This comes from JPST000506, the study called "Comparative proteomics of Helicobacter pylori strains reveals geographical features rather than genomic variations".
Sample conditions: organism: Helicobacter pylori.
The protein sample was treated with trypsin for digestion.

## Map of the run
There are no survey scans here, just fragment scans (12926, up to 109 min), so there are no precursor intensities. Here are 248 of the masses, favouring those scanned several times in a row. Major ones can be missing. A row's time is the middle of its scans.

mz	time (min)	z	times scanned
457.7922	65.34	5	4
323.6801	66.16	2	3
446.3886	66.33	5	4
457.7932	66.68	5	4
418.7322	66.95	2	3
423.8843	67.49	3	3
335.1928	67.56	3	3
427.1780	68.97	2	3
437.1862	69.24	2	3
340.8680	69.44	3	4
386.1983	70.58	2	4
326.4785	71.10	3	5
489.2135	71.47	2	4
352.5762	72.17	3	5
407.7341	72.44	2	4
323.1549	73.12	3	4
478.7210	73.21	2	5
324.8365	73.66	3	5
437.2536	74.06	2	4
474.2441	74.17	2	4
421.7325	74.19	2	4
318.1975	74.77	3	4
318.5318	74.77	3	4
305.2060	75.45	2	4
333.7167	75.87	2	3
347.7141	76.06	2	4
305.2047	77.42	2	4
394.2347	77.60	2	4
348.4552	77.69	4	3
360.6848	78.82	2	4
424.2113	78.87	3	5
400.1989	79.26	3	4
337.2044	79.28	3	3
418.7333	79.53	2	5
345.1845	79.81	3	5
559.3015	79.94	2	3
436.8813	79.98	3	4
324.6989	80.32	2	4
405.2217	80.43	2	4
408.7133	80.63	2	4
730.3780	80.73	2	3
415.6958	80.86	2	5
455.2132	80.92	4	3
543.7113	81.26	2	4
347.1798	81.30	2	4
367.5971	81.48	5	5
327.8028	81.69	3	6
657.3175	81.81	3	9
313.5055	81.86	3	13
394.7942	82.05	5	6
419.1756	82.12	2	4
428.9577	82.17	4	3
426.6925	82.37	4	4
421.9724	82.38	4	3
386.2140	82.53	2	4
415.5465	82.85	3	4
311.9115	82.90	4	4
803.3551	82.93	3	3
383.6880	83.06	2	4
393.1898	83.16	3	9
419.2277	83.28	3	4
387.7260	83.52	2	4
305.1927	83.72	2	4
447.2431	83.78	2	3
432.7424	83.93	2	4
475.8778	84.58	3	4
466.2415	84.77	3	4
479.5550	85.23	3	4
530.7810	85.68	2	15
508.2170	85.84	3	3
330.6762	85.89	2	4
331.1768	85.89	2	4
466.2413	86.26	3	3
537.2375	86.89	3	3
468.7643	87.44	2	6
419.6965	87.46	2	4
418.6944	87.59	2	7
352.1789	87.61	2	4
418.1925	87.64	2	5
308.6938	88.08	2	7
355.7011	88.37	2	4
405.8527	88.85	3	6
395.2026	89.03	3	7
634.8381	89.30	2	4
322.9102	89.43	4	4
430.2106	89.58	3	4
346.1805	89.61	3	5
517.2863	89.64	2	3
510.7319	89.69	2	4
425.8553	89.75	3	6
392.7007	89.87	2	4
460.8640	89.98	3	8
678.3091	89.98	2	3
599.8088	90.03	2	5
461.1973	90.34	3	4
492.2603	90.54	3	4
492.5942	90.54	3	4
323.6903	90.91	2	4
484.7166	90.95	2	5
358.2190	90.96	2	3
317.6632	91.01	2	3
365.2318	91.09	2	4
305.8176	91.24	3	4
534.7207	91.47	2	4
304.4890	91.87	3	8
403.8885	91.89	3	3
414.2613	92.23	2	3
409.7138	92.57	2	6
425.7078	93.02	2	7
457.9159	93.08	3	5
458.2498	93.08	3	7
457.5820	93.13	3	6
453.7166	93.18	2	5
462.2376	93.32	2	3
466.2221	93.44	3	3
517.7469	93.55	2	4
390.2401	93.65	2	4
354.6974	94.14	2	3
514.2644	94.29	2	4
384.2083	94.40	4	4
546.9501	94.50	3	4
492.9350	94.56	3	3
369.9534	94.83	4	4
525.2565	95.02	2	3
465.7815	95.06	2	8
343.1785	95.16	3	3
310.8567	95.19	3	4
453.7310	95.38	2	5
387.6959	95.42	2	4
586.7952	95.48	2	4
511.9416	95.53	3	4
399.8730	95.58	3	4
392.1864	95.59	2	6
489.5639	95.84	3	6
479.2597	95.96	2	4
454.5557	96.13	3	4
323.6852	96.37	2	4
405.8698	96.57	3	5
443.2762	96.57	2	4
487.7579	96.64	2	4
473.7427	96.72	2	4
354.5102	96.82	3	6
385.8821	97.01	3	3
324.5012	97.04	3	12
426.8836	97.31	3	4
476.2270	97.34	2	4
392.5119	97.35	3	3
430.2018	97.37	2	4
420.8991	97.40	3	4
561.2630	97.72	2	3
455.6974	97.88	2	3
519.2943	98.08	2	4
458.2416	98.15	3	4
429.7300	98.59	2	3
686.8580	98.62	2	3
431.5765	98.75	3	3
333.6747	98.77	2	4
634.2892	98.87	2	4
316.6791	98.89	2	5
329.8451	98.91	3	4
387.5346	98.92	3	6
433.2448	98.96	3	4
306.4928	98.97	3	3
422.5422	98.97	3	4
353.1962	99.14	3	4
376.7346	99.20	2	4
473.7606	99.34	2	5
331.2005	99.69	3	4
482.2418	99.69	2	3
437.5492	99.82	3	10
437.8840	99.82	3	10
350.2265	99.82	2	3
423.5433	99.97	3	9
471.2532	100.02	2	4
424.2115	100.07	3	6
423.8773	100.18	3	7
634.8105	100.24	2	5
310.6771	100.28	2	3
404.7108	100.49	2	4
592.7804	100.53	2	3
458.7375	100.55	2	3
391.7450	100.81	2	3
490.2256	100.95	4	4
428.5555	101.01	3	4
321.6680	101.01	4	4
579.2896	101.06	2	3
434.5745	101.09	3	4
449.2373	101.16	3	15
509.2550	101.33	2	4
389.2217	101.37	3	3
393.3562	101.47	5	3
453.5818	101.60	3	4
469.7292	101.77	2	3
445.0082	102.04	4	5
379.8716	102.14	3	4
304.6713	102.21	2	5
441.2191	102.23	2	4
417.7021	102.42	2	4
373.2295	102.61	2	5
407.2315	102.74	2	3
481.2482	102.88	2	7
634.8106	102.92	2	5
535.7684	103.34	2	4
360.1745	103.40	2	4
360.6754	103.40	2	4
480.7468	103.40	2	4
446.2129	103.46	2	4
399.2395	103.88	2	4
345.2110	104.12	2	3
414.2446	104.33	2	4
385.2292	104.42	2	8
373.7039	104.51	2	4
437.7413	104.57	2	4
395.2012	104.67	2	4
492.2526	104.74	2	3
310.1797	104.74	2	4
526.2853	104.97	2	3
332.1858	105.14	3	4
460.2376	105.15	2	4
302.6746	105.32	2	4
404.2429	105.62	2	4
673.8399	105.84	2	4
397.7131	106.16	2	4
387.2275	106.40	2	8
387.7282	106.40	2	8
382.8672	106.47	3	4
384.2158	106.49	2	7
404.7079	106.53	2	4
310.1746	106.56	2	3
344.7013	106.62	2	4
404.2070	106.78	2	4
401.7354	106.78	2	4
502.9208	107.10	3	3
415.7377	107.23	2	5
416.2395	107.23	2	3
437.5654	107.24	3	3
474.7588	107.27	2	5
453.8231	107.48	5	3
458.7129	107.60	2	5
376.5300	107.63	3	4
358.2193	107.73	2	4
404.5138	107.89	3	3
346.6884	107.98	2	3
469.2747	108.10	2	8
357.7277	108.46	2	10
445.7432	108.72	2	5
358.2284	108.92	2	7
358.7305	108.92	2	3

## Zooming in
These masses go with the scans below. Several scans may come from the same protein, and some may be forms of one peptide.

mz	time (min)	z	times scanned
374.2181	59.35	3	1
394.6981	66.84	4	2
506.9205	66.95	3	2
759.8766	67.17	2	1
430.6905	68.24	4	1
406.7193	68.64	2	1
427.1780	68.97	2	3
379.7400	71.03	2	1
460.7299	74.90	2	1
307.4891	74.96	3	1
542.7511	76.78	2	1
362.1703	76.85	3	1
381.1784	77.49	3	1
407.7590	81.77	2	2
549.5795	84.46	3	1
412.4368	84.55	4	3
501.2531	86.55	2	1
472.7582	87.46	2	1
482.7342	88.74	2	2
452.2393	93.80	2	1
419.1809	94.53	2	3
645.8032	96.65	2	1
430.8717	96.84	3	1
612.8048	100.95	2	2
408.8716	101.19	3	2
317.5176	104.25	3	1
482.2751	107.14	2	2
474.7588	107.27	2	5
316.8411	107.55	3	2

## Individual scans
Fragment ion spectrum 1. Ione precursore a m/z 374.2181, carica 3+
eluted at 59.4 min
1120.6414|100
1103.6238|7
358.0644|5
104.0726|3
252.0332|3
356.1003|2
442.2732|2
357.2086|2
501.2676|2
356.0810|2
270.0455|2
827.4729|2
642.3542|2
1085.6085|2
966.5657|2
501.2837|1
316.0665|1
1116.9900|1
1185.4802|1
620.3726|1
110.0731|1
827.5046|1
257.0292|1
Peptide call: HRGIRPQTR (0.90)
Peak annotations:
* 110.0731 = imm. H
* 501.2837 = y4
* 620.3726 = b5
* 827.4729 = y7
* 966.5657 = y8-NH3
* 1120.6414 = parent

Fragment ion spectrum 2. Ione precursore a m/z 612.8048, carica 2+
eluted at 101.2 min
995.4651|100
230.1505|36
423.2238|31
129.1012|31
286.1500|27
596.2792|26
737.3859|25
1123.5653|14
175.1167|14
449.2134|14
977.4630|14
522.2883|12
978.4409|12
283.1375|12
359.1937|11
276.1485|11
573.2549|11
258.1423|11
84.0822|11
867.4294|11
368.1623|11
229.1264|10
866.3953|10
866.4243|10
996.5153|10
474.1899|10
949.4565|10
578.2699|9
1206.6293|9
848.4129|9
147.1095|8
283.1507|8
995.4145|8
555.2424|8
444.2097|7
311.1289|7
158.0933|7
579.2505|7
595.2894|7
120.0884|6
Peptide call: TKEESQVFEK (0.99)
Peak annotations:
* 84.0822 = imm. K-NH3
* 129.1012 = y1-H2O
* 230.1505 = b2
* 258.1423 = y2-H2O
* 359.1937 = b3
* 423.2238 = y3
* 444.2097 = ESQV internal
* 522.2883 = y4
* 737.3859 = y6
* 848.4129 = y7-H2O
* 866.4243 = y7
* 867.4294 = y7 iso1
* 949.4565 = b8
* 977.4630 = y8-H2O
* 978.4409 = y8-NH3
* 995.4651 = y8
* 1123.5653 = y9

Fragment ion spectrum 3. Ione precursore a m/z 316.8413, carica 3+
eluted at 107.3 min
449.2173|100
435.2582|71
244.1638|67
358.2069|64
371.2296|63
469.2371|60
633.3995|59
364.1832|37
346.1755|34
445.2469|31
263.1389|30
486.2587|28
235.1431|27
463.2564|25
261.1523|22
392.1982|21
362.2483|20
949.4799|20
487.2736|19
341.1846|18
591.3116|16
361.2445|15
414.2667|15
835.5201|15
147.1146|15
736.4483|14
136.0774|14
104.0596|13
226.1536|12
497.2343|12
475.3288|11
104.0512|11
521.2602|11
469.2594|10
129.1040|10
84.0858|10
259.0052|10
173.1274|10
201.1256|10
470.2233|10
Peptide call: VYTVQNPK (0.99)
Peak annotations:
* 136.0774 = imm. Y
* 147.1146 = y1
* 226.1536 = y2-H2O
* 235.1431 = a2
* 244.1638 = y2
* 263.1389 = b2
* 341.1846 = y3-NH3
* 346.1755 = b3-H2O
* 358.2069 = y3
* 364.1832 = b3
* 435.2582 = a4
* 445.2469 = b4-H2O
* 463.2564 = b4
* 469.2371 = y4-NH3
* 486.2587 = y4
* 591.3116 = b5

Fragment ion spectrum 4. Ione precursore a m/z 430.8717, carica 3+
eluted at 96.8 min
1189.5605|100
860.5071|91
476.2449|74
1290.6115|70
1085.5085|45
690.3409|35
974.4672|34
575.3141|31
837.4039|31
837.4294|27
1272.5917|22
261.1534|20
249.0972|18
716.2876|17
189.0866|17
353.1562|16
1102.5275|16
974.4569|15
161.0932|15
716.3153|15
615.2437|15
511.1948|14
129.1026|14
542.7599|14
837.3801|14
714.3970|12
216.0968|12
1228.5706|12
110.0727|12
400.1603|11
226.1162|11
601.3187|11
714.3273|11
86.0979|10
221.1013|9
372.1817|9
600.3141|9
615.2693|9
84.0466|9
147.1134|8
Peptide call: TSQHFDVSQNK (0.99)
Peak annotations:
* 110.0727 = imm. H
* 129.1026 = y1-H2O
* 147.1134 = y1
* 161.0932 = a2
* 189.0866 = b2
* 216.0968 = SQ internal
* 261.1534 = y2
* 353.1562 = SQH internal
* 400.1603 = HFD internal
* 476.2449 = y4
* 542.7599 = y9-H2O²⁺
* 575.3141 = y5
* 690.3409 = y6
* 837.4039 = y7
* 974.4672 = y8
* 1085.5085 = y9-NH3
* 1102.5275 = y9
* 1189.5605 = y10
* 1290.6115 = parent

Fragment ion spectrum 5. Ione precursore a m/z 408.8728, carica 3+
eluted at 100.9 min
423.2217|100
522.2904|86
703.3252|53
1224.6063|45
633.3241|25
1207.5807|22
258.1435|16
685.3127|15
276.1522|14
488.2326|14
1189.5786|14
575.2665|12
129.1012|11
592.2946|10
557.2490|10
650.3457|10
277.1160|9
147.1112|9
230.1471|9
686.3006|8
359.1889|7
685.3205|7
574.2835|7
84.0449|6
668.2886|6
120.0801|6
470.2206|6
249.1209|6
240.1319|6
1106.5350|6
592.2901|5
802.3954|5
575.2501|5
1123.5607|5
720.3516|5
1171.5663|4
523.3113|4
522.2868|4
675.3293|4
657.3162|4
Same neutral mass as scan 2, at another charge and at about the same time. Recurring here: scan 2's b2, b3, y3, y4 and y9.
Peptide call: TKEESQVFEK (0.99)
Peak annotations:
* 84.0449 = imm. E-H2O
* 120.0801 = imm. F
* 129.1012 = y1-H2O
* 147.1112 = y1
* 230.1471 = b2
* 249.1209 = FE-CO internal
* 258.1435 = y2-H2O
* 276.1522 = y2
* 277.1160 = FE internal
* 359.1889 = b3
* 423.2217 = y3
* 470.2206 = b4-H2O
* 488.2326 = b4
* 522.2904 = y4
* 557.2490 = b5-H2O
* 575.2665 = b5
* 633.3241 = y5-NH3
* 650.3457 = y5
* 675.3293 = a6
* 685.3127 = b6-H2O
* 686.3006 = b6-NH3
* 703.3252 = b6
* 720.3516 = y6-NH3
* 802.3954 = b7
* 1106.5350 = y9-NH3
* 1123.5607 = y9
* 1224.6063 = parent

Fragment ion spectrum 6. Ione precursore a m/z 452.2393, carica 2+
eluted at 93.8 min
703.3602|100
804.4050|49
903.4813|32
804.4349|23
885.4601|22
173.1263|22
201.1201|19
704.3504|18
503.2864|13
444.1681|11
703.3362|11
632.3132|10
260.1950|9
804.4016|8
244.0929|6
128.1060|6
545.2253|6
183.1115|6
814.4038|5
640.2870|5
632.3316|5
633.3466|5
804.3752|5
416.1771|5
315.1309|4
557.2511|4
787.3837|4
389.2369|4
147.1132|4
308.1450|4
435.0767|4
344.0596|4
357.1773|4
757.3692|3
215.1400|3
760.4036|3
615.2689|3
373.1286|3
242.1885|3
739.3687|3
Peptide call: VTAENEIK (0.99)
Peak annotations:
* 147.1132 = y1
* 173.1263 = a2
* 183.1115 = b2-H2O
* 201.1201 = b2
* 244.0929 = EN internal
* 260.1950 = y2
* 315.1309 = AEN internal
* 357.1773 = NEI internal
* 389.2369 = y3
* 416.1771 = TAEN internal
* 444.1681 = AENE internal
* 503.2864 = y4
* 632.3316 = y5
* 703.3602 = y6
* 739.3687 = b7-H2O
* 757.3692 = b7
* 787.3837 = y7-NH3
* 804.4050 = y7

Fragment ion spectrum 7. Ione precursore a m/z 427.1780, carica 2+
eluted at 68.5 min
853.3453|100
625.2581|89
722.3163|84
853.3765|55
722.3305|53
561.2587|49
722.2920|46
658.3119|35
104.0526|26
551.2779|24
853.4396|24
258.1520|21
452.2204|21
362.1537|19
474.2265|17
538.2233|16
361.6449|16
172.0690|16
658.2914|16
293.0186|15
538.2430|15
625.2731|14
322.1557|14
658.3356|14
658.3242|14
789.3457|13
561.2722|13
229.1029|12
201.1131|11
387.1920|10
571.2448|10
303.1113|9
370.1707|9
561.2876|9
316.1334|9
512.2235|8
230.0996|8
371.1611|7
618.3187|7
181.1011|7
Peptide call: MPSSEM(+15.99)R (0.95)
Peak annotations:
* 104.0526 = imm. M
* 229.1029 = b2
* 316.1334 = b3
* 322.1557 = y2
* 538.2233 = y4
* 625.2581 = y5
* 722.3163 = y6

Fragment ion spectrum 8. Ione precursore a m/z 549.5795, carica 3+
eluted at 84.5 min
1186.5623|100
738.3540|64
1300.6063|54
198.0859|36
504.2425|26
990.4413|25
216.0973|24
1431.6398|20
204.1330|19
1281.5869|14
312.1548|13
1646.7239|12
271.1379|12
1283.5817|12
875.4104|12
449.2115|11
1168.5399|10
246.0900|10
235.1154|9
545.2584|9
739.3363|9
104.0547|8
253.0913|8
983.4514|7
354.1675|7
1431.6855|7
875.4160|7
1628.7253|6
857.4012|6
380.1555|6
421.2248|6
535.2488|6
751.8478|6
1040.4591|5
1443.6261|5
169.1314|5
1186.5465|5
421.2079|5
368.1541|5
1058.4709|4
Peptide call: GSAMNPVDHPHGGGEGK (0.99)
Peak annotations:
* 104.0547 = imm. M
* 198.0859 = b3-H2O
* 204.1330 = y2
* 216.0973 = b3
* 246.0900 = MN internal
* 253.0913 = DH internal
* 312.1548 = PVD internal
* 504.2425 = y6
* 545.2584 = y11²⁺
* 738.3540 = y8
* 751.8478 = y15²⁺
* 857.4012 = y9-H2O
* 875.4104 = y9
* 990.4413 = y10
* 1168.5399 = y12-H2O
* 1186.5623 = y12
* 1283.5817 = y13-NH3
* 1300.6063 = y13
* 1431.6398 = y14
* 1443.6261 = b15

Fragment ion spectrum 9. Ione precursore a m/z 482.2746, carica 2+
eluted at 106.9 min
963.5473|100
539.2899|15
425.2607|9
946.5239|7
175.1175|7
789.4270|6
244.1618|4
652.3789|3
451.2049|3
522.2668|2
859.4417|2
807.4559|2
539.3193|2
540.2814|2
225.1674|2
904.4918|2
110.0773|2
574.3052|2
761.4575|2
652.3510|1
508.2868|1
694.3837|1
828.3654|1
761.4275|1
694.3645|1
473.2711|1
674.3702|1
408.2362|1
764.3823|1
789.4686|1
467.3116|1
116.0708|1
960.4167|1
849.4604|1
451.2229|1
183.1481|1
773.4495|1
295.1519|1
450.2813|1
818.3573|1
Peptide call: RIGPDLHR (0.99)
Peak annotations:
* 175.1175 = y1
* 295.1519 = y2-NH3
* 408.2362 = y3-NH3
* 425.2607 = y3
* 473.2711 = parent-H2O²⁺
* 522.2668 = b5-NH3
* 539.2899 = b5
* 540.2814 = y4
* 652.3789 = b6
* 694.3645 = y6
* 789.4270 = b7
* 807.4559 = y7
* 963.5473 = parent

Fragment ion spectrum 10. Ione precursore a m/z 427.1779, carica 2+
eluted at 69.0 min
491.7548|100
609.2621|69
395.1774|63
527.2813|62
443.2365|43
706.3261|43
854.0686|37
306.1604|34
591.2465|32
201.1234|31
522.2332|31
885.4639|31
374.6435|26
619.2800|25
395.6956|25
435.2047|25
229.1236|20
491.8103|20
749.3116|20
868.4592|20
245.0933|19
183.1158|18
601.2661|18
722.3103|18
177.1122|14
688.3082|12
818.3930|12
Peptide call: M(+15.99)PSSEMR (0.99)
Peak annotations:
* 245.0933 = b2
* 306.1604 = y2
* 435.2047 = y3
* 522.2332 = y4
* 591.2465 = y5-H2O
* 609.2621 = y5
* 688.3082 = y6-H2O
* 706.3261 = y6

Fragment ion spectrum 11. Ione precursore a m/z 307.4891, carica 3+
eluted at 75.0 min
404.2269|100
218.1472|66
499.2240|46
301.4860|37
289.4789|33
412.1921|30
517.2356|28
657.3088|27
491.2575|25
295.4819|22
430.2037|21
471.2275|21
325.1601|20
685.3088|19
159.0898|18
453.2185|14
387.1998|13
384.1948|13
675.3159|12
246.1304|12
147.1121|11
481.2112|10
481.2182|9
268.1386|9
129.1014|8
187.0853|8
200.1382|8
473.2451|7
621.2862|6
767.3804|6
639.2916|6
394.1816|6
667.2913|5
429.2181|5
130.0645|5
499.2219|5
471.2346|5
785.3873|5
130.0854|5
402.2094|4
Peptide call: ERGSSWAK (0.99)
Peak annotations:
* 129.1014 = y1-H2O
* 130.0854 = y1-NH3
* 147.1121 = y1
* 159.0898 = imm. W
* 200.1382 = y2-H2O
* 218.1472 = y2
* 246.1304 = y4²⁺
* 268.1386 = b2-H2O
* 301.4860 = parent-H2O³⁺
* 325.1601 = b3-H2O
* 387.1998 = y3-NH3
* 402.2094 = a4
* 404.2269 = y3
* 412.1921 = b4-H2O
* 430.2037 = b4
* 473.2451 = y4-H2O
* 491.2575 = y4
* 499.2240 = b5-H2O
* 517.2356 = b5
* 685.3088 = b6-H2O

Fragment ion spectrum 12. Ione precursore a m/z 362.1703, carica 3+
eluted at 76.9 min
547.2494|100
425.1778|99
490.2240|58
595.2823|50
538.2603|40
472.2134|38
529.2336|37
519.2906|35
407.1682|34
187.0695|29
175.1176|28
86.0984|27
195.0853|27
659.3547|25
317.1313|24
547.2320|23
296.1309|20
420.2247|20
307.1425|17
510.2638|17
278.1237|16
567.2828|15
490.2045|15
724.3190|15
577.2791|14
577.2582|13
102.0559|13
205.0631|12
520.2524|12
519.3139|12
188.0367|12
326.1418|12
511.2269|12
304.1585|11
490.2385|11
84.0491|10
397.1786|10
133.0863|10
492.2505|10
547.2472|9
Peptide call: GHTELGEGER (0.99)
Peak annotations:
* 86.0984 = imm. L/I
* 102.0559 = imm. E
* 175.1176 = y1
* 187.0695 = GE internal
* 195.0853 = b2
* 278.1237 = b3-H2O
* 296.1309 = b3
* 304.1585 = y2
* 397.1786 = a4
* 407.1682 = b4-H2O
* 425.1778 = b4
* 472.2134 = y4-H2O
* 490.2240 = y4
* 510.2638 = a5
* 520.2524 = b5-H2O
* 529.2336 = y5-H2O
* 538.2603 = b5
* 547.2472 = y5
* 567.2828 = a6
* 577.2791 = b6-H2O
* 595.2823 = b6
* 724.3190 = b7

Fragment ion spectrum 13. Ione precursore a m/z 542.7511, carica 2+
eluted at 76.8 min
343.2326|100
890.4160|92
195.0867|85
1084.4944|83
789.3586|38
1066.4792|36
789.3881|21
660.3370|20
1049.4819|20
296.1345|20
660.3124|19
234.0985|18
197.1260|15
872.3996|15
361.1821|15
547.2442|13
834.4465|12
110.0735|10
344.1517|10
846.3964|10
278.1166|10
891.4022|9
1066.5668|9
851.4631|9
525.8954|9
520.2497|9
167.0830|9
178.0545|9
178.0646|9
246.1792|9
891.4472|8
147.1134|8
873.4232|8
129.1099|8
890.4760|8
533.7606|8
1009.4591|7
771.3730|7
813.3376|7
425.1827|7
Same neutral mass as scan 12, at another charge and at about the same time. The peaks in common include scan 12's b2, b3, b4 and y5.
Peptide call: GHTELGEGER (0.99)
Peak annotations:
* 110.0735 = imm. H
* 195.0867 = b2
* 296.1345 = b3
* 344.1517 = y3-NH3
* 361.1821 = y3
* 425.1827 = b4
* 520.2497 = b5-H2O
* 547.2442 = y5
* 660.3370 = y6
* 771.3730 = y7-H2O
* 872.3996 = y8-H2O
* 890.4160 = y8
* 1009.4591 = y9-H2O
* 1084.4944 = parent

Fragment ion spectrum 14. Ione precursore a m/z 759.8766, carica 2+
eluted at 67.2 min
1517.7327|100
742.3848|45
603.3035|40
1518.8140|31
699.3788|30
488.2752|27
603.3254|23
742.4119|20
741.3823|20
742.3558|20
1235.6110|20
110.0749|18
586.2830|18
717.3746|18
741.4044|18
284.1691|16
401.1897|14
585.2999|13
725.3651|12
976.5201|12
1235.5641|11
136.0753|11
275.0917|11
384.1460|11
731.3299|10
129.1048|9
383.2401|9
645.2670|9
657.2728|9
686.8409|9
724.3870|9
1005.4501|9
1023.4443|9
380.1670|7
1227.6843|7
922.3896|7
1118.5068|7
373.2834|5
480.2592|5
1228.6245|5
Peptide call: YQGGHNAGHTIVHK (0.99)
Peak annotations:
* 136.0753 = imm. Y
* 284.1691 = y2
* 383.2401 = y3
* 480.2592 = y9-NH3²⁺
* 657.2728 = b6
* 686.8409 = b13²⁺
* 922.3896 = b9
* 976.5201 = y9
* 1023.4443 = b10
* 1118.5068 = b11-H2O
* 1235.6110 = b12

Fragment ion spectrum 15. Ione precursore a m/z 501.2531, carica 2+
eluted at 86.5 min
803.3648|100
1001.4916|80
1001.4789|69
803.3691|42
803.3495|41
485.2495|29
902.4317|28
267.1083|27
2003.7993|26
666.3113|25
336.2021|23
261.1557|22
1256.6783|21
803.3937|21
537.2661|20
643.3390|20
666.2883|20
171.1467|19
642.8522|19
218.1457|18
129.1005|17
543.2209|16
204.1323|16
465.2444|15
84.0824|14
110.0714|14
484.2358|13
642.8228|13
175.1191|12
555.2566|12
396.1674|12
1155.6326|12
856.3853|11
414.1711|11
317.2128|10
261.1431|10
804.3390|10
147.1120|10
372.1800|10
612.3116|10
Peptide call: VVHEFENK (0.99)
Peak annotations:
* 110.0714 = imm. H
* 129.1005 = y1-H2O
* 147.1120 = y1
* 171.1467 = a2
* 261.1557 = y2
* 336.2021 = b3
* 465.2444 = b4
* 537.2661 = y4
* 543.2209 = HEFE internal
* 612.3116 = b5
* 666.3113 = y5
* 803.3691 = y6
* 902.4317 = y7

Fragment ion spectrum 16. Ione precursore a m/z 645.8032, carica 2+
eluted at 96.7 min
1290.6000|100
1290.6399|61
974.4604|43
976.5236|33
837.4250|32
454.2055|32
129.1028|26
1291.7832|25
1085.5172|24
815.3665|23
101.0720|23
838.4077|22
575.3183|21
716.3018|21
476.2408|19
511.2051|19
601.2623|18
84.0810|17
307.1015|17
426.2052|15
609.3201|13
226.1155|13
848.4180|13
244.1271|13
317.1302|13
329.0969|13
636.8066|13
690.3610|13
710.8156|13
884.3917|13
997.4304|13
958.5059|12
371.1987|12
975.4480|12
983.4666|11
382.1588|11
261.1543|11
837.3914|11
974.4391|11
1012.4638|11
The same neutral mass as scan 4, in a different charge state and at about the same time. Recurring here: scan 4's y2, y4, y5 and y8.
Peptide call: TSQHFDVSQNK (0.99)
Peak annotations:
* 84.0810 = imm. K-NH3
* 101.0720 = imm. Q
* 129.1028 = y1-H2O
* 244.1271 = y2-NH3
* 261.1543 = y2
* 426.2052 = a4
* 454.2055 = b4
* 476.2408 = y4
* 575.3183 = y5
* 601.2623 = b5
* 636.8066 = parent-H2O²⁺
* 716.3018 = b6
* 815.3665 = b7
* 837.4250 = y7
* 884.3917 = b8-H2O
* 974.4604 = y8
* 1012.4638 = b9-H2O
* 1085.5172 = y9-NH3
* 1290.6000 = parent

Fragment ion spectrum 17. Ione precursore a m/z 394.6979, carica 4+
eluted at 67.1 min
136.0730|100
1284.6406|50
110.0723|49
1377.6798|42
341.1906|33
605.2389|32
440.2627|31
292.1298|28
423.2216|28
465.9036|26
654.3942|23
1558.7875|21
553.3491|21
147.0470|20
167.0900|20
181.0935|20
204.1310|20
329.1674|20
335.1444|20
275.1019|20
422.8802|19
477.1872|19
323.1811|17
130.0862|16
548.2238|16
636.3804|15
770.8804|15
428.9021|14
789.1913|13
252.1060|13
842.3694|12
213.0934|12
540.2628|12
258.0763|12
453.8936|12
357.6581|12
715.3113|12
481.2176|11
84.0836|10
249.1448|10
Peptide call: YQGGHNAGHTIVH(+57.02)K (0.30); else YQGGHNAGHTIVHK(+57.02) (0.10); else something else (0.60)
The site of the modification is ambiguous.
Peak annotations, assuming the first:
* 110.0723 = imm. H
* 130.0862 = y1-NH3
* 136.0730 = imm. Y
* 275.1019 = b2-NH3
* 292.1298 = b2
* 323.1811 = y2-H2O
* 341.1906 = y2
* 440.2627 = y3
* 553.3491 = y4
* 636.3804 = y5-H2O
* 654.3942 = y5
* 1284.6406 = y12

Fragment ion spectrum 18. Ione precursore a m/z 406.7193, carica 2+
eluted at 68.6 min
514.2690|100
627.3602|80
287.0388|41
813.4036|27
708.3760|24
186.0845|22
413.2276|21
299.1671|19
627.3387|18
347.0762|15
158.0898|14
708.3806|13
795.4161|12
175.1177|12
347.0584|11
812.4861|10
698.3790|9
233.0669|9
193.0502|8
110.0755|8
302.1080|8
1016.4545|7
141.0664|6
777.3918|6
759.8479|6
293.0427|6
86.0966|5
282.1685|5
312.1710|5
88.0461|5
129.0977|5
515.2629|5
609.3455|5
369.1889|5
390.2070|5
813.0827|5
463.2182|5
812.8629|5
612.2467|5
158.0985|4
Peptide call: NALTTHR (0.95)
Peak annotations:
* 86.0966 = imm. L/I
* 158.0898 = a2
* 175.1177 = y1
* 186.0845 = b2
* 299.1671 = b3
* 312.1710 = y2
* 413.2276 = y3
* 514.2690 = y4
* 609.3455 = y5-H2O
* 627.3602 = y5
* 698.3790 = y6

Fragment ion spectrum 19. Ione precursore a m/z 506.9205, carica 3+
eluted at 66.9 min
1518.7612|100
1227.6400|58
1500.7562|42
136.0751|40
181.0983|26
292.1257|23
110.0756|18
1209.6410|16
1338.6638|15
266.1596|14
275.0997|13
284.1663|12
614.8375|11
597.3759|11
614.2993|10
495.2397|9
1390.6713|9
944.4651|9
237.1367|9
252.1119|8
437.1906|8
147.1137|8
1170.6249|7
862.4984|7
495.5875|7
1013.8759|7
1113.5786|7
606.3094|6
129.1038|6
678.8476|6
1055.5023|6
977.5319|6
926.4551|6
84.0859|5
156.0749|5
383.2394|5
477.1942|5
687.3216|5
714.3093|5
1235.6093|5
Same neutral mass as scan 14, in a different charge state and at about the same time. The peaks in common include that scan's b12, y2 and y3.
Peptide call: YQGGHNAGHTIVHK (0.99)
Peak annotations:
* 129.1038 = y1-H2O
* 136.0751 = imm. Y
* 147.1137 = y1
* 252.1119 = GGH internal
* 275.0997 = b2-NH3
* 284.1663 = y2
* 292.1257 = b2
* 383.2394 = y3
* 597.3759 = y5
* 862.4984 = y8
* 1113.5786 = y10
* 1170.6249 = y11
* 1209.6410 = y12-H2O
* 1227.6400 = y12
* 1235.6093 = b12
* 1338.6638 = y13-NH3
* 1518.7612 = parent

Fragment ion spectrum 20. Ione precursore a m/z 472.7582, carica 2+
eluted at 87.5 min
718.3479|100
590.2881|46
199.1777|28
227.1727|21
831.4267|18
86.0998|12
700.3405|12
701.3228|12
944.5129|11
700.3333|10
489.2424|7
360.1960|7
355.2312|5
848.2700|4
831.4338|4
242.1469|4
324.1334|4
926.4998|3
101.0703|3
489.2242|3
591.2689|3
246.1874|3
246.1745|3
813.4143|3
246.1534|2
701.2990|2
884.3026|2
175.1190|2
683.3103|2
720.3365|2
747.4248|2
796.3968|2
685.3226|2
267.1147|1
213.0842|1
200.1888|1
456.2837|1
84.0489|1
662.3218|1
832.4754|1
Peptide call: ILQTENAR (0.99)
Peak annotations:
* 101.0703 = imm. Q
* 175.1190 = y1
* 199.1777 = a2
* 227.1727 = b2
* 246.1534 = y2
* 355.2312 = b3
* 360.1960 = y3
* 456.2837 = b4
* 489.2424 = y4
* 590.2881 = y5
* 700.3405 = y6-H2O
* 701.3228 = y6-NH3
* 718.3479 = y6
* 813.4143 = y7-H2O
* 831.4338 = y7
* 944.5129 = parent

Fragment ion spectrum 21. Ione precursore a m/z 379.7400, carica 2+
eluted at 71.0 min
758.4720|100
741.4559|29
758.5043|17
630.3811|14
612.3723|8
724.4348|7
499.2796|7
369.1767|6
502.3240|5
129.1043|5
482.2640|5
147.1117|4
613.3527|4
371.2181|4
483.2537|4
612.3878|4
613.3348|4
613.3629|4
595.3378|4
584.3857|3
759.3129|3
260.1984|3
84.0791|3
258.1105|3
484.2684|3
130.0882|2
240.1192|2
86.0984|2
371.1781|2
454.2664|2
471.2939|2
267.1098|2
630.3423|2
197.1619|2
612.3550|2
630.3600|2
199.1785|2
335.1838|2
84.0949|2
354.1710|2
Peptide call: KAGIEIK (0.50); else something else (0.50)
Peak annotations:
* 86.0984 = imm. L/I
* 130.0882 = y1-NH3
* 147.1117 = y1
* 260.1984 = y2
* 471.2939 = a5
* 482.2640 = b5-NH3
* 499.2796 = b5
* 502.3240 = y4
* 595.3378 = b6-NH3
* 612.3723 = b6
* 613.3527 = y6-NH3
* 630.3811 = y6
* 758.4720 = parent

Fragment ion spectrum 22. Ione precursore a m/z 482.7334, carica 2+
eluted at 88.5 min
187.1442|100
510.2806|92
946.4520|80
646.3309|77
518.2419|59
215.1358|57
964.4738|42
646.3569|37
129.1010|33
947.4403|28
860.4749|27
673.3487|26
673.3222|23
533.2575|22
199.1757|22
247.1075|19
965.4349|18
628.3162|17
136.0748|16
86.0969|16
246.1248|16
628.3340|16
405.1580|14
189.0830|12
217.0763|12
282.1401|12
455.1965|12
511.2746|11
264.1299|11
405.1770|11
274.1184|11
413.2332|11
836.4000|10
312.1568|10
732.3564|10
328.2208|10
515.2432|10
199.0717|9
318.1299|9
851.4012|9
Peptide call: QYYPHTR (0.98)
Peak annotations:
* 136.0748 = imm. Y
* 264.1299 = a2
* 274.1184 = b2-H2O
* 413.2332 = y3
* 455.1965 = b3
* 510.2806 = y4
* 673.3487 = y5
* 836.4000 = y6
* 964.4738 = parent

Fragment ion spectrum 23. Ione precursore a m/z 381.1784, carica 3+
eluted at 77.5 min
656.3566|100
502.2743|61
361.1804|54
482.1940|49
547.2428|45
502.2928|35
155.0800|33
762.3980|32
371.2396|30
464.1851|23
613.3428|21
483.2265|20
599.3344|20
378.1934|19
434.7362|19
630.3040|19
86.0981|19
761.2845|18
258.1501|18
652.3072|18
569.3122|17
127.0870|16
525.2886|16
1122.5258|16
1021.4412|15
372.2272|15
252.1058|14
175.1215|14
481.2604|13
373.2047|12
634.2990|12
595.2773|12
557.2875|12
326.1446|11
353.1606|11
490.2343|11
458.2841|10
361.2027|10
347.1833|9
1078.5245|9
Peptide call: (+57.02)-GHTELGEGER (0.45); else GH(+57.02)TELGEGER (0.25); else something else (0.30)
The site of the modification is ambiguous.
Peak annotations, assuming the first:
* 86.0981 = imm. L/I
* 175.1215 = y1
* 252.1058 = b2
* 353.1606 = b3
* 361.1804 = y3
* 464.1851 = b4-H2O
* 482.1940 = b4
* 490.2343 = y4
* 547.2428 = y5
* 595.2773 = b5
* 634.2990 = b6-H2O
* 652.3072 = b6

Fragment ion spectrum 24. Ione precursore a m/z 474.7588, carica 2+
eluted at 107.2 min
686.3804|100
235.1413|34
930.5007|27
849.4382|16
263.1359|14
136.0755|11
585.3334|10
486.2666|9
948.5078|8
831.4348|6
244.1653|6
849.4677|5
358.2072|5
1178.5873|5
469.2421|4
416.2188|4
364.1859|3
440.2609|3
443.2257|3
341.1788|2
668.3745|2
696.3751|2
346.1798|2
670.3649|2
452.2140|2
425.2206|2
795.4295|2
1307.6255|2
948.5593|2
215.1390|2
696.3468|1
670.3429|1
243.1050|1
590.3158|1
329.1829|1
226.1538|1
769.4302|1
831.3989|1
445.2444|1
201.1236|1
The same neutral mass as scan 3, at another charge and at about the same time. Shared peaks include that scan's b2, b3, y2, y3 and y4.
Peptide call: VYTVQNPK (0.99)
Peak annotations:
* 136.0755 = imm. Y
* 201.1236 = TV internal
* 226.1538 = y2-H2O
* 235.1413 = a2
* 244.1653 = y2
* 263.1359 = b2
* 329.1829 = TVQ internal
* 341.1788 = y3-NH3
* 346.1798 = b3-H2O
* 358.2072 = y3
* 364.1859 = b3
* 416.2188 = y7-H2O²⁺
* 425.2206 = y7²⁺
* 443.2257 = TVQN internal
* 445.2444 = b4-H2O
* 469.2421 = y4-NH3
* 486.2666 = y4
* 585.3334 = y5
* 668.3745 = y6-H2O
* 686.3804 = y6
* 831.4348 = y7-H2O
* 849.4382 = y7
* 948.5078 = parent

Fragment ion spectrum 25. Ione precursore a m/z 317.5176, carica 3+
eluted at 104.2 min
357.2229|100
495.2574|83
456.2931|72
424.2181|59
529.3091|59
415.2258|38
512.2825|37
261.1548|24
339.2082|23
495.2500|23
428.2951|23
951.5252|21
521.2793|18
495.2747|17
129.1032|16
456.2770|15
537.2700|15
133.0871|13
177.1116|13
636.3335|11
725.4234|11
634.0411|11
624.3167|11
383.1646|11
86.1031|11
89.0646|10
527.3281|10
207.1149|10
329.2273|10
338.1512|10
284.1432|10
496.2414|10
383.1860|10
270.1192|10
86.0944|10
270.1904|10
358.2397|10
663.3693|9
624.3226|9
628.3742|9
Peptide call: RLSVAYNK (0.99)
Peak annotations:
* 86.0944 = imm. L/I
* 129.1032 = y1-H2O
* 261.1548 = y2
* 270.1904 = b2
* 329.2273 = a3
* 357.2229 = b3
* 424.2181 = y3
* 428.2951 = a4
* 456.2931 = b4
* 495.2574 = y4
* 527.3281 = b5

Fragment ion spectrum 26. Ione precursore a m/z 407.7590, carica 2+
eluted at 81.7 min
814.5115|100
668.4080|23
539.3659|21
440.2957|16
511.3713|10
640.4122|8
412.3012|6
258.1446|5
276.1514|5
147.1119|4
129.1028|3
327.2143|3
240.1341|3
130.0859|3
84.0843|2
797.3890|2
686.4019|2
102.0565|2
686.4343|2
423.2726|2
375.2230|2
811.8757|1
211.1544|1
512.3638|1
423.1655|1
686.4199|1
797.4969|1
Peptide call: RVAIVEK (0.98)
Peak annotations:
* 129.1028 = y1-H2O
* 130.0859 = y1-NH3
* 147.1119 = y1
* 258.1446 = y2-H2O
* 276.1514 = y2
* 327.2143 = b3
* 375.2230 = y3
* 412.3012 = a4
* 423.2726 = b4-NH3
* 440.2957 = b4
* 511.3713 = a5
* 539.3659 = b5
* 640.4122 = y6-H2O
* 668.4080 = b6
* 814.5115 = parent

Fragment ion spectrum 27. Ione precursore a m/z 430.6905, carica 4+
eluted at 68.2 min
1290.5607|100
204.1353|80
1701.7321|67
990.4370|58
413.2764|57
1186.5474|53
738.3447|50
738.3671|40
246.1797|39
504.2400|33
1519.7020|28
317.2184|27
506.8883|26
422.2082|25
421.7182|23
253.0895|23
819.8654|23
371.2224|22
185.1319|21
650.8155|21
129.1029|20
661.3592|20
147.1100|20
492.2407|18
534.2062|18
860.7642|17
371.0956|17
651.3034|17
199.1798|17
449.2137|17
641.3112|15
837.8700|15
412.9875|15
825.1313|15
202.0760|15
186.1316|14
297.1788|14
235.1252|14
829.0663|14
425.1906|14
Compared with scan 8, this peptide measures about 73.02 Da heavier. Recurring here: scan 8's y2, y6, y8, y10 and y12.
Peptide call: (+57.02)-GSAM(+15.99)NPVDHPHGGGEGK (0.60); else something else (0.40)
Peak annotations:
* 129.1029 = y1-H2O
* 147.1100 = y1
* 204.1353 = y2
* 425.1906 = b12³⁺
* 449.2137 = PVDH internal
* 504.2400 = y6
* 506.8883 = y15³⁺
* 534.2062 = b5
* 641.3112 = y7
* 650.8155 = y13²⁺
* 738.3447 = y8
* 990.4370 = y10
* 1186.5474 = y12

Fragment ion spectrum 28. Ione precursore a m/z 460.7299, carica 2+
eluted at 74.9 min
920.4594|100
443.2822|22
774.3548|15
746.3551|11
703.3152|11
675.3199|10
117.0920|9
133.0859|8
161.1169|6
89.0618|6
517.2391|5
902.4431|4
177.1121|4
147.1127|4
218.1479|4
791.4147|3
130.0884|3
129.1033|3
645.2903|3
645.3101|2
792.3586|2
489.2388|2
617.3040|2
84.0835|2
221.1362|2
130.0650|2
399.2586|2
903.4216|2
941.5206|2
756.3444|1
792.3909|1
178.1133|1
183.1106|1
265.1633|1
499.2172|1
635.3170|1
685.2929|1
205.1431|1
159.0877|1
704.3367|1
The same neutral mass as scan 11, at another charge and at about the same time. Recurring here: scan 11's b5, y1 and y2.
Peptide call: ERGSSWAK (0.99)
Peak annotations:
* 129.1033 = y1-H2O
* 130.0884 = y1-NH3
* 147.1127 = y1
* 218.1479 = y2
* 489.2388 = a5
* 499.2172 = b5-H2O
* 517.2391 = b5
* 617.3040 = y6-H2O
* 635.3170 = y6
* 675.3199 = a6
* 685.2929 = b6-H2O
* 703.3152 = b6
* 746.3551 = a7
* 756.3444 = b7-H2O
* 774.3548 = b7
* 791.4147 = y7
* 920.4594 = parent

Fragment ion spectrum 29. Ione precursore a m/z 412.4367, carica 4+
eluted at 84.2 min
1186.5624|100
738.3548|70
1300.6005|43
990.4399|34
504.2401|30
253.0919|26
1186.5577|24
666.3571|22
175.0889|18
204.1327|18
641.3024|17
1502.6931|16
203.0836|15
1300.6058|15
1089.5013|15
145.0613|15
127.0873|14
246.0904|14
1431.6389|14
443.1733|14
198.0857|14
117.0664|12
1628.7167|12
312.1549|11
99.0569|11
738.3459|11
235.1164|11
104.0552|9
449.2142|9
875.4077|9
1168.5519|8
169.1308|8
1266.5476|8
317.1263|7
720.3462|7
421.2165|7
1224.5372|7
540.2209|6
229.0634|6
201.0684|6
Same neutral mass as scan 8, at another charge and at about the same time. Recurring here: scan 8's y2, y6, y8, y9, y10, y12, y13 and y14.
Peptide call: GSAMNPVDHPHGGGEGK (0.99)
Peak annotations:
* 104.0552 = imm. M
* 117.0664 = a2
* 145.0613 = b2
* 175.0889 = AM-CO internal
* 198.0857 = b3-H2O
* 203.0836 = AM internal
* 204.1327 = y2
* 235.1164 = HP internal
* 246.0904 = MN internal
* 253.0919 = DH internal
* 312.1549 = PVD internal
* 317.1263 = AMN internal
* 443.1733 = b5-H2O
* 449.2142 = PVDH internal
* 504.2401 = y6
* 540.2209 = b6-H2O
* 641.3024 = y7
* 720.3462 = y8-H2O
* 738.3548 = y8
* 875.4077 = y9
* 990.4399 = y10
* 1089.5013 = y11
* 1168.5519 = y12-H2O
* 1186.5577 = y12
* 1300.6005 = y13
* 1431.6389 = y14
* 1502.6931 = y15

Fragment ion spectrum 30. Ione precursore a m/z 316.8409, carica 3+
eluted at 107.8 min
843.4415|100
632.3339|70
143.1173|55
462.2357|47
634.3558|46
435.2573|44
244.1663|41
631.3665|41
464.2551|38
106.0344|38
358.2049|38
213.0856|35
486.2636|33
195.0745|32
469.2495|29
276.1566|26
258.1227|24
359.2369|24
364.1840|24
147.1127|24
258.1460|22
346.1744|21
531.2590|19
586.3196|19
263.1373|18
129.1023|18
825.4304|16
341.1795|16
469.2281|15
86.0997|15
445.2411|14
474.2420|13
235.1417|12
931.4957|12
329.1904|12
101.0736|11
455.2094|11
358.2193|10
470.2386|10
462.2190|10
The same precursor as scan 3 and at about the same time. Recurring here: that scan's b2, b3, y1, y2, y3 and y4.
Peptide call: VYTVQNPK (0.99)
Peak annotations:
* 129.1023 = y1-H2O
* 147.1127 = y1
* 235.1417 = a2
* 244.1663 = y2
* 263.1373 = b2
* 341.1795 = y3-NH3
* 346.1744 = b3-H2O
* 358.2049 = y3
* 364.1840 = b3
* 445.2411 = b4-H2O
* 486.2636 = y4

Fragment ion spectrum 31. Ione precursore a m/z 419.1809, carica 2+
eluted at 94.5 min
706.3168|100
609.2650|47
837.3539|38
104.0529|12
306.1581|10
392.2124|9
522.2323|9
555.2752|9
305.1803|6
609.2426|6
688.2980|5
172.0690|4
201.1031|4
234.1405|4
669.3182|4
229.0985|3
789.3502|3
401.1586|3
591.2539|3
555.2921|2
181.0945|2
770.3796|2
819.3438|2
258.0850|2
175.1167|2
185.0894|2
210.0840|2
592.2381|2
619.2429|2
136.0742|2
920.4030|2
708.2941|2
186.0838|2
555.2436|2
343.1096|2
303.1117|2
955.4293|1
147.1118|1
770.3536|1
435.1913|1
Compared with scan 10, this peptide measures about 15.99 Da lighter. Shared peaks include scan 10's y2, y4, y5 and y6. Shifted by that mass: scan 10's b2 to 229.0985.
Peptide call: MPSSEMR (0.99)
Peak annotations:
* 104.0529 = imm. M
* 175.1167 = y1
* 185.0894 = PS internal
* 201.1031 = a2
* 229.0985 = b2
* 306.1581 = y2
* 522.2323 = y4
* 591.2539 = y5-H2O
* 592.2381 = y5-NH3
* 609.2650 = y5
* 688.2980 = y6-H2O
* 706.3168 = y6
* 837.3539 = parent

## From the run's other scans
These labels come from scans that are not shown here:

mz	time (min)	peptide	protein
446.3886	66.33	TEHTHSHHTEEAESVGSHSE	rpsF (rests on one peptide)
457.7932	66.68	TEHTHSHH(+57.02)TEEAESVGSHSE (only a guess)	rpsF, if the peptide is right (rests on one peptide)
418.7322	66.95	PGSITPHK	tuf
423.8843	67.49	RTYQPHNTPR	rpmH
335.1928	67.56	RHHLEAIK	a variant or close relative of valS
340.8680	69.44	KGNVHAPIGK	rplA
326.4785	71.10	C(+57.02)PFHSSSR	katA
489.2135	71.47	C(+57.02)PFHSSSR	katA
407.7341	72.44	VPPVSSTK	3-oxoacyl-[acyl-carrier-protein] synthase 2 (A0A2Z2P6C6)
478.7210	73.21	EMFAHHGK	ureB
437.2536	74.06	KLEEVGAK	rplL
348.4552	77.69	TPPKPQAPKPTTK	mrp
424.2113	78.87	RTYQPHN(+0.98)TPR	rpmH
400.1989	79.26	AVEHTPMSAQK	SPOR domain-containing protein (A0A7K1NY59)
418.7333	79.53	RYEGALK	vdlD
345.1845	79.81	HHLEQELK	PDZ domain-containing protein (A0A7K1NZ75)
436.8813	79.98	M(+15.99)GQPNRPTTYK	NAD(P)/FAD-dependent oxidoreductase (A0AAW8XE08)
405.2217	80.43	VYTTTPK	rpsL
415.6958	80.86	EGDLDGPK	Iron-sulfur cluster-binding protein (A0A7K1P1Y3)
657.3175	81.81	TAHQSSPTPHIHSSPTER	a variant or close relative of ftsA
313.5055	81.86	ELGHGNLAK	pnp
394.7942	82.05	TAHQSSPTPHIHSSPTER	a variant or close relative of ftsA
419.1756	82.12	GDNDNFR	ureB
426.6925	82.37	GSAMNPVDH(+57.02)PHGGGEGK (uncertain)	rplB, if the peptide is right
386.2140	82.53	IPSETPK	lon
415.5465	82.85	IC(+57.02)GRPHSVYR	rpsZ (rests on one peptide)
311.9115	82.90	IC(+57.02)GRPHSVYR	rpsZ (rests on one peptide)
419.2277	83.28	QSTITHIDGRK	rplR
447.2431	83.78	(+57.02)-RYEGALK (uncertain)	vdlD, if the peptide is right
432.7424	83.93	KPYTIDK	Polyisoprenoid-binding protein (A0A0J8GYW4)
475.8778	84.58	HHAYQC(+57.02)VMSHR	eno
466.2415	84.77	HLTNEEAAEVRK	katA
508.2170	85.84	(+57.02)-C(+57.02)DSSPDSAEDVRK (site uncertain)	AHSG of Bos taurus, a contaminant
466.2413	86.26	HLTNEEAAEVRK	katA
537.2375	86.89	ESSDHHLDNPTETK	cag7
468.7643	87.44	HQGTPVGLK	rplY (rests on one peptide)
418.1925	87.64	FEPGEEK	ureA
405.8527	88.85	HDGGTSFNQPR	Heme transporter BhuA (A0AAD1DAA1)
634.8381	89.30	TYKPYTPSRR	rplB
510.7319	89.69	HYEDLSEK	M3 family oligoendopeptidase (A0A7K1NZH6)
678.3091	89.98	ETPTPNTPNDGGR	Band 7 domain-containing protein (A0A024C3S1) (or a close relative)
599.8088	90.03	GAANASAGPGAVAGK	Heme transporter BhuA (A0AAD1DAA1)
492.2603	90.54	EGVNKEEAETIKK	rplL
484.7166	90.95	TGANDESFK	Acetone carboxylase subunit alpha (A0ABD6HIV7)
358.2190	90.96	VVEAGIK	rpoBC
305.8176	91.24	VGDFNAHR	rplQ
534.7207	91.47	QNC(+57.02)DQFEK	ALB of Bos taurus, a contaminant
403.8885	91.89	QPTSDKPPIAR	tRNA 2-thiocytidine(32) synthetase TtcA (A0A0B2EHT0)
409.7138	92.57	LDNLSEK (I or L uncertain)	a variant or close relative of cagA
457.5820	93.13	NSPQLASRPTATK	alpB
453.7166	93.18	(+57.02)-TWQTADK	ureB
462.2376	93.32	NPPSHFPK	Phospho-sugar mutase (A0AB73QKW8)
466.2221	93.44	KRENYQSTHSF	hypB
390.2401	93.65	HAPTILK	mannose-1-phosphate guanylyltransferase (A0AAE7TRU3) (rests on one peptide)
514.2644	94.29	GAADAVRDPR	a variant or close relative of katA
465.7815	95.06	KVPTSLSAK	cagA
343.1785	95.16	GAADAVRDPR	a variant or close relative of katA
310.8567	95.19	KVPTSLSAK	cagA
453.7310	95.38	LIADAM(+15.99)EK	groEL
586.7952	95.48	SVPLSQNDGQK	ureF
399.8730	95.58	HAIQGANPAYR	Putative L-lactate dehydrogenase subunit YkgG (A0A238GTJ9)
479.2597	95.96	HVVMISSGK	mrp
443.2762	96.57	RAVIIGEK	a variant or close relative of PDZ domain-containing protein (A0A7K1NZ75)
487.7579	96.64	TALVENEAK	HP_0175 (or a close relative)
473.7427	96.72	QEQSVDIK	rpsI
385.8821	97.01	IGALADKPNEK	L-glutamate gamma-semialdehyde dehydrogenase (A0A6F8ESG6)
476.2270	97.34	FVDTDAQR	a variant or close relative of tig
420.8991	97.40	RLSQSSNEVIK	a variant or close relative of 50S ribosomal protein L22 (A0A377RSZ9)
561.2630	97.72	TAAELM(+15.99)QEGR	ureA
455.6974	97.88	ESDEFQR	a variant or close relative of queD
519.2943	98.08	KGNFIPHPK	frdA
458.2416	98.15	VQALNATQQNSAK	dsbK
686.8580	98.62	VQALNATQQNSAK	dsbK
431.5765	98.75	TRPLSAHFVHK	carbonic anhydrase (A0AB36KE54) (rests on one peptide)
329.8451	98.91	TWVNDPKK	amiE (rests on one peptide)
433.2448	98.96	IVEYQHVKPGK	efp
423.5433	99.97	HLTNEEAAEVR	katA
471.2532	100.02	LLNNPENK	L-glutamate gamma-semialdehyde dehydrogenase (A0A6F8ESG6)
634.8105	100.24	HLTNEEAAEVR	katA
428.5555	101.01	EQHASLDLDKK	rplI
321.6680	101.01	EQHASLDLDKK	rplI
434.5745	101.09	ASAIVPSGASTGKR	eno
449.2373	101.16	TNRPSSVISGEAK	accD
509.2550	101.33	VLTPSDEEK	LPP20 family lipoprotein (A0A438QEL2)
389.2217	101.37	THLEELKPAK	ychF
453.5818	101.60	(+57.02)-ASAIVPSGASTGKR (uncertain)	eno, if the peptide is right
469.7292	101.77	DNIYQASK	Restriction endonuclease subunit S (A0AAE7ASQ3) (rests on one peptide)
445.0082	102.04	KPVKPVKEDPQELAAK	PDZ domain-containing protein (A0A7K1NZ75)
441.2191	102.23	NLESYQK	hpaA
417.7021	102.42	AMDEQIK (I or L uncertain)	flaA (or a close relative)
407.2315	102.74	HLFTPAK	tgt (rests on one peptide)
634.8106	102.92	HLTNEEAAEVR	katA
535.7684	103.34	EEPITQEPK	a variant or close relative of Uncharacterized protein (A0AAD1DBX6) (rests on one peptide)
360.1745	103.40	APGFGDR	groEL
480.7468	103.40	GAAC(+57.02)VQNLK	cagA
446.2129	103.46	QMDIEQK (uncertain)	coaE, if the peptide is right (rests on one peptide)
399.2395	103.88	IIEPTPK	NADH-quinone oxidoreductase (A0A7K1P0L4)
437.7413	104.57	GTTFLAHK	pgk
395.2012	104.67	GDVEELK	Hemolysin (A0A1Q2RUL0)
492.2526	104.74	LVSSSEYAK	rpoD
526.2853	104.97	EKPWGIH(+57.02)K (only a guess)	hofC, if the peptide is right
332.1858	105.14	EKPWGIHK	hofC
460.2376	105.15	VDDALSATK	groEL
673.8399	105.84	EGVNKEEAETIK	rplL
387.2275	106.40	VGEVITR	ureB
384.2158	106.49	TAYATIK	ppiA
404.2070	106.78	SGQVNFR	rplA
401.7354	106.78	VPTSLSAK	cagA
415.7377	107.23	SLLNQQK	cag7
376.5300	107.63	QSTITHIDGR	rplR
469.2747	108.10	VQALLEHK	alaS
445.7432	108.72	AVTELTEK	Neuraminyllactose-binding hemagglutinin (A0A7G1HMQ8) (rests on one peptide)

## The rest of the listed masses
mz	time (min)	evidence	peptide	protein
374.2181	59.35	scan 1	HRGIRPQTR	rplB
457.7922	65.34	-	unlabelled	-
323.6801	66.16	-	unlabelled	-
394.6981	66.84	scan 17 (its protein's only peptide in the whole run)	YQGGHNAGHTIVH(+57.02)K (only a guess)	purA, if the peptide is right (rests on one peptide)
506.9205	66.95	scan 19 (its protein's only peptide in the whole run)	YQGGHNAGHTIVHK	purA (rests on one peptide)
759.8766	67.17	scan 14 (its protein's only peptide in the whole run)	YQGGHNAGHTIVHK	purA (rests on one peptide)
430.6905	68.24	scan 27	(+57.02)-GSAM(+15.99)NPVDHPHGGGEGK (uncertain)	rplB, if the peptide is right
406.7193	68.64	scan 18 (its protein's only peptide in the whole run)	NALTTHR	dapB (rests on one peptide)
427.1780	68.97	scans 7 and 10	M(+15.99)PSSEMR	rplB
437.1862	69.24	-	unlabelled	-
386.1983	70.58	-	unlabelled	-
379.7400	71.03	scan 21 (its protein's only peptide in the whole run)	KAGIEIK (uncertain)	Uncharacterized protein (A0A1A9H852), if the peptide is right (rests on one peptide)
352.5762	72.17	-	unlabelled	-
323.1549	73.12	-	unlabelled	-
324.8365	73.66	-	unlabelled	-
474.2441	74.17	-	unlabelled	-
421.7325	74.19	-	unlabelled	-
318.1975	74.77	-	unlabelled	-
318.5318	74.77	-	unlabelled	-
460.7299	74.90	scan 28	ERGSSWAK	DUF1882 domain-containing protein (A0A1A9H603)
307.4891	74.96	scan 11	ERGSSWAK	DUF1882 domain-containing protein (A0A1A9H603)
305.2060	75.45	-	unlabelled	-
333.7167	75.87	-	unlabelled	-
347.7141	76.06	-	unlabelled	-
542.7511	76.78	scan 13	GHTELGEGER	DUF1882 domain-containing protein (A0A1A9H603)
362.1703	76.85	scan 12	GHTELGEGER	DUF1882 domain-containing protein (A0A1A9H603)
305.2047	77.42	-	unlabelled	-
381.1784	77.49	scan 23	(+57.02)-GHTELGEGER (only a guess)	DUF1882 domain-containing protein (A0A1A9H603), if the peptide is right
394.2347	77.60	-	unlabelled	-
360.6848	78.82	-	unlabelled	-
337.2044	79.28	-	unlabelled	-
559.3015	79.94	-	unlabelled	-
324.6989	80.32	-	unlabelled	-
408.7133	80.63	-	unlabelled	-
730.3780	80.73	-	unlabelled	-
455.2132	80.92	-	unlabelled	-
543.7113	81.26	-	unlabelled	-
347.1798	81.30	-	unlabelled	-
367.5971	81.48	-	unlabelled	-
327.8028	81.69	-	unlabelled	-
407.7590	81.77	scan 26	RVAIVEK	mqo
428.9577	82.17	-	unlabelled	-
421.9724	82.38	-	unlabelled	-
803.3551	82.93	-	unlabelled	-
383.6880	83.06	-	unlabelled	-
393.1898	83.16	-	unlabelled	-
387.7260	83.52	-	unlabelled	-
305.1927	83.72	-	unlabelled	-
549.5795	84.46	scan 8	GSAMNPVDHPHGGGEGK	rplB
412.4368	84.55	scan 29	GSAMNPVDHPHGGGEGK	rplB
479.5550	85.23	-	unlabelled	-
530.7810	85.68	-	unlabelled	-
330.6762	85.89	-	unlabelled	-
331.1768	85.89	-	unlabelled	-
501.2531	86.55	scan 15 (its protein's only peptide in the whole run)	VVHEFENK	Glycosyltransferase (A0A7K1NYY3) (rests on one peptide)
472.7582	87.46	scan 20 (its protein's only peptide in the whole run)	ILQTENAR	Flagellar protein (A0AB36S3W0) (rests on one peptide)
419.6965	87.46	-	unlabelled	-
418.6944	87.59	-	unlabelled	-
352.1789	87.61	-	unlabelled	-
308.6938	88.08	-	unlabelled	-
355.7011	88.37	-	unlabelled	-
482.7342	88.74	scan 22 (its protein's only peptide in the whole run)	QYYPHTR	Menaquinone biosynthesis decarboxylase (A0A7K1P194) (or a close relative) (rests on one peptide)
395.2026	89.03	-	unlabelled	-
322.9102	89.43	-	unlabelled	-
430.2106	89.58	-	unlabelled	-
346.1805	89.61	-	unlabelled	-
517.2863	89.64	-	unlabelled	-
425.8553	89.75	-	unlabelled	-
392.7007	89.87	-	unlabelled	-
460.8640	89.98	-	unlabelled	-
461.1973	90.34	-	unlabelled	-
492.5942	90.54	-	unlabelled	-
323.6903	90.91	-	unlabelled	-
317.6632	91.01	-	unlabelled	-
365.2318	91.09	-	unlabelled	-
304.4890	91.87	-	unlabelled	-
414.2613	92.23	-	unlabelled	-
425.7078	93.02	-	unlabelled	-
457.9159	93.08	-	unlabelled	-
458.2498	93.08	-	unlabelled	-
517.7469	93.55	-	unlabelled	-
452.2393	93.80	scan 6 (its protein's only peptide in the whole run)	VTAENEIK	tatB (rests on one peptide)
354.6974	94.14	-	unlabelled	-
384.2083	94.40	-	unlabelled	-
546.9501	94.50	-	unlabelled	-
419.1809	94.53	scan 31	MPSSEMR	rplB
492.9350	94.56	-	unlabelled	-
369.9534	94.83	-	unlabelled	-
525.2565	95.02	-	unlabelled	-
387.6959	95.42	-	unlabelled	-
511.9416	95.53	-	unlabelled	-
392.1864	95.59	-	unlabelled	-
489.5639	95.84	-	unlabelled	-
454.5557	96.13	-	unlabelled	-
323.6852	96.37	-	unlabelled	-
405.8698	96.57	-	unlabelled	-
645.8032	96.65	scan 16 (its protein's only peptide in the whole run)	TSQHFDVSQNK	tolB (rests on one peptide)
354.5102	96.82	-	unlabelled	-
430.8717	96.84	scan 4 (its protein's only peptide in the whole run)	TSQHFDVSQNK	tolB (rests on one peptide)
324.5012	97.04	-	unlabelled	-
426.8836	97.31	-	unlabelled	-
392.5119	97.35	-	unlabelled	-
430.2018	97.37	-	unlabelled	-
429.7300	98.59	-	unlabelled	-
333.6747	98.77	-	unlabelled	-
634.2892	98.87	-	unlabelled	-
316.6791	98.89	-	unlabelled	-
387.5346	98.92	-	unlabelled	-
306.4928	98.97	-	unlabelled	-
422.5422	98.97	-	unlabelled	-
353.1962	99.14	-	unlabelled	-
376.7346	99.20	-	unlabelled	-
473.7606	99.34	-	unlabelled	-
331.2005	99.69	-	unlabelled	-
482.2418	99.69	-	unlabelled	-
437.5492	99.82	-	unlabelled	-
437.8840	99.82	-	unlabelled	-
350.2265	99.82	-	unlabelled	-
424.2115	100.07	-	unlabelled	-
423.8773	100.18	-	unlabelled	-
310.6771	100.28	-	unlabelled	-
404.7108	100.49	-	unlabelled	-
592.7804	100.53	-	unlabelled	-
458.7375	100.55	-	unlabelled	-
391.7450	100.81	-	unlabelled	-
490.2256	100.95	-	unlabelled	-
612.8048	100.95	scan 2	TKEESQVFEK	a variant or close relative of ppsA
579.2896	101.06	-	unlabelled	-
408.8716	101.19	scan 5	TKEESQVFEK	a variant or close relative of ppsA
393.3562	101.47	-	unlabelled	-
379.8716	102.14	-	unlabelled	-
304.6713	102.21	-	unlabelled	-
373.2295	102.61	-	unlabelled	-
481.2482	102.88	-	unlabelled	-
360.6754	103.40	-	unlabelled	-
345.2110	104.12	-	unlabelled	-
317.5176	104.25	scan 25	RLSVAYNK	Alginate lyase (A0A2A6YM26)
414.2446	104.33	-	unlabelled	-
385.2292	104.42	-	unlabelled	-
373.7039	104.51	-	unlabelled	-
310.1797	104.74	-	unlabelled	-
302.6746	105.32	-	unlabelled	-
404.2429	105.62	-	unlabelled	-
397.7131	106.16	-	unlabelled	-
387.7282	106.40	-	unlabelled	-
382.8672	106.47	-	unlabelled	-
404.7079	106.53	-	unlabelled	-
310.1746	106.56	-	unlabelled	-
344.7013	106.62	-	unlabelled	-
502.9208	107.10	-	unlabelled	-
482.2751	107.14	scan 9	RIGPDLHR	Cytochrome c oxidase, monoheme subunit, membrane-bound (FixO) (O24956)
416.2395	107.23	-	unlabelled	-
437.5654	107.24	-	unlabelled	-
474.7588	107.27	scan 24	VYTVQNPK	mqo
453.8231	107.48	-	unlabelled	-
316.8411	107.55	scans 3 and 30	VYTVQNPK	mqo
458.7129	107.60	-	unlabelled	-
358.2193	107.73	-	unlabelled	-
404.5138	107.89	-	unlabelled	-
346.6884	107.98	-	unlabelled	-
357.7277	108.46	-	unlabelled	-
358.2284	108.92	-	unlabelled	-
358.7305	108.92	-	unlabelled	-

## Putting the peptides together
- Scans 1, 7, 8, 10, 29 and 31: 3 peptides of Large ribosomal subunit protein uL2 (rplB, P56030). These scans cover residues 177-183 and 214-239 of its 276 residues. Scan 27 may belong here too.
- Scans 3, 24, 26 and 30: 2 peptides of Malate:quinone oxidoreductase (mqo, O24913). These scans cover residues 31-37 and 259-266 of its 450 residues.
- Scans 11, 12, 13 and 28: 2 peptides of DUF1882 domain-containing protein (DB721_00815, A0A1A9H603). These scans cover residues 120-129 and 171-178 of its 180 residues. Scan 23 may belong here too.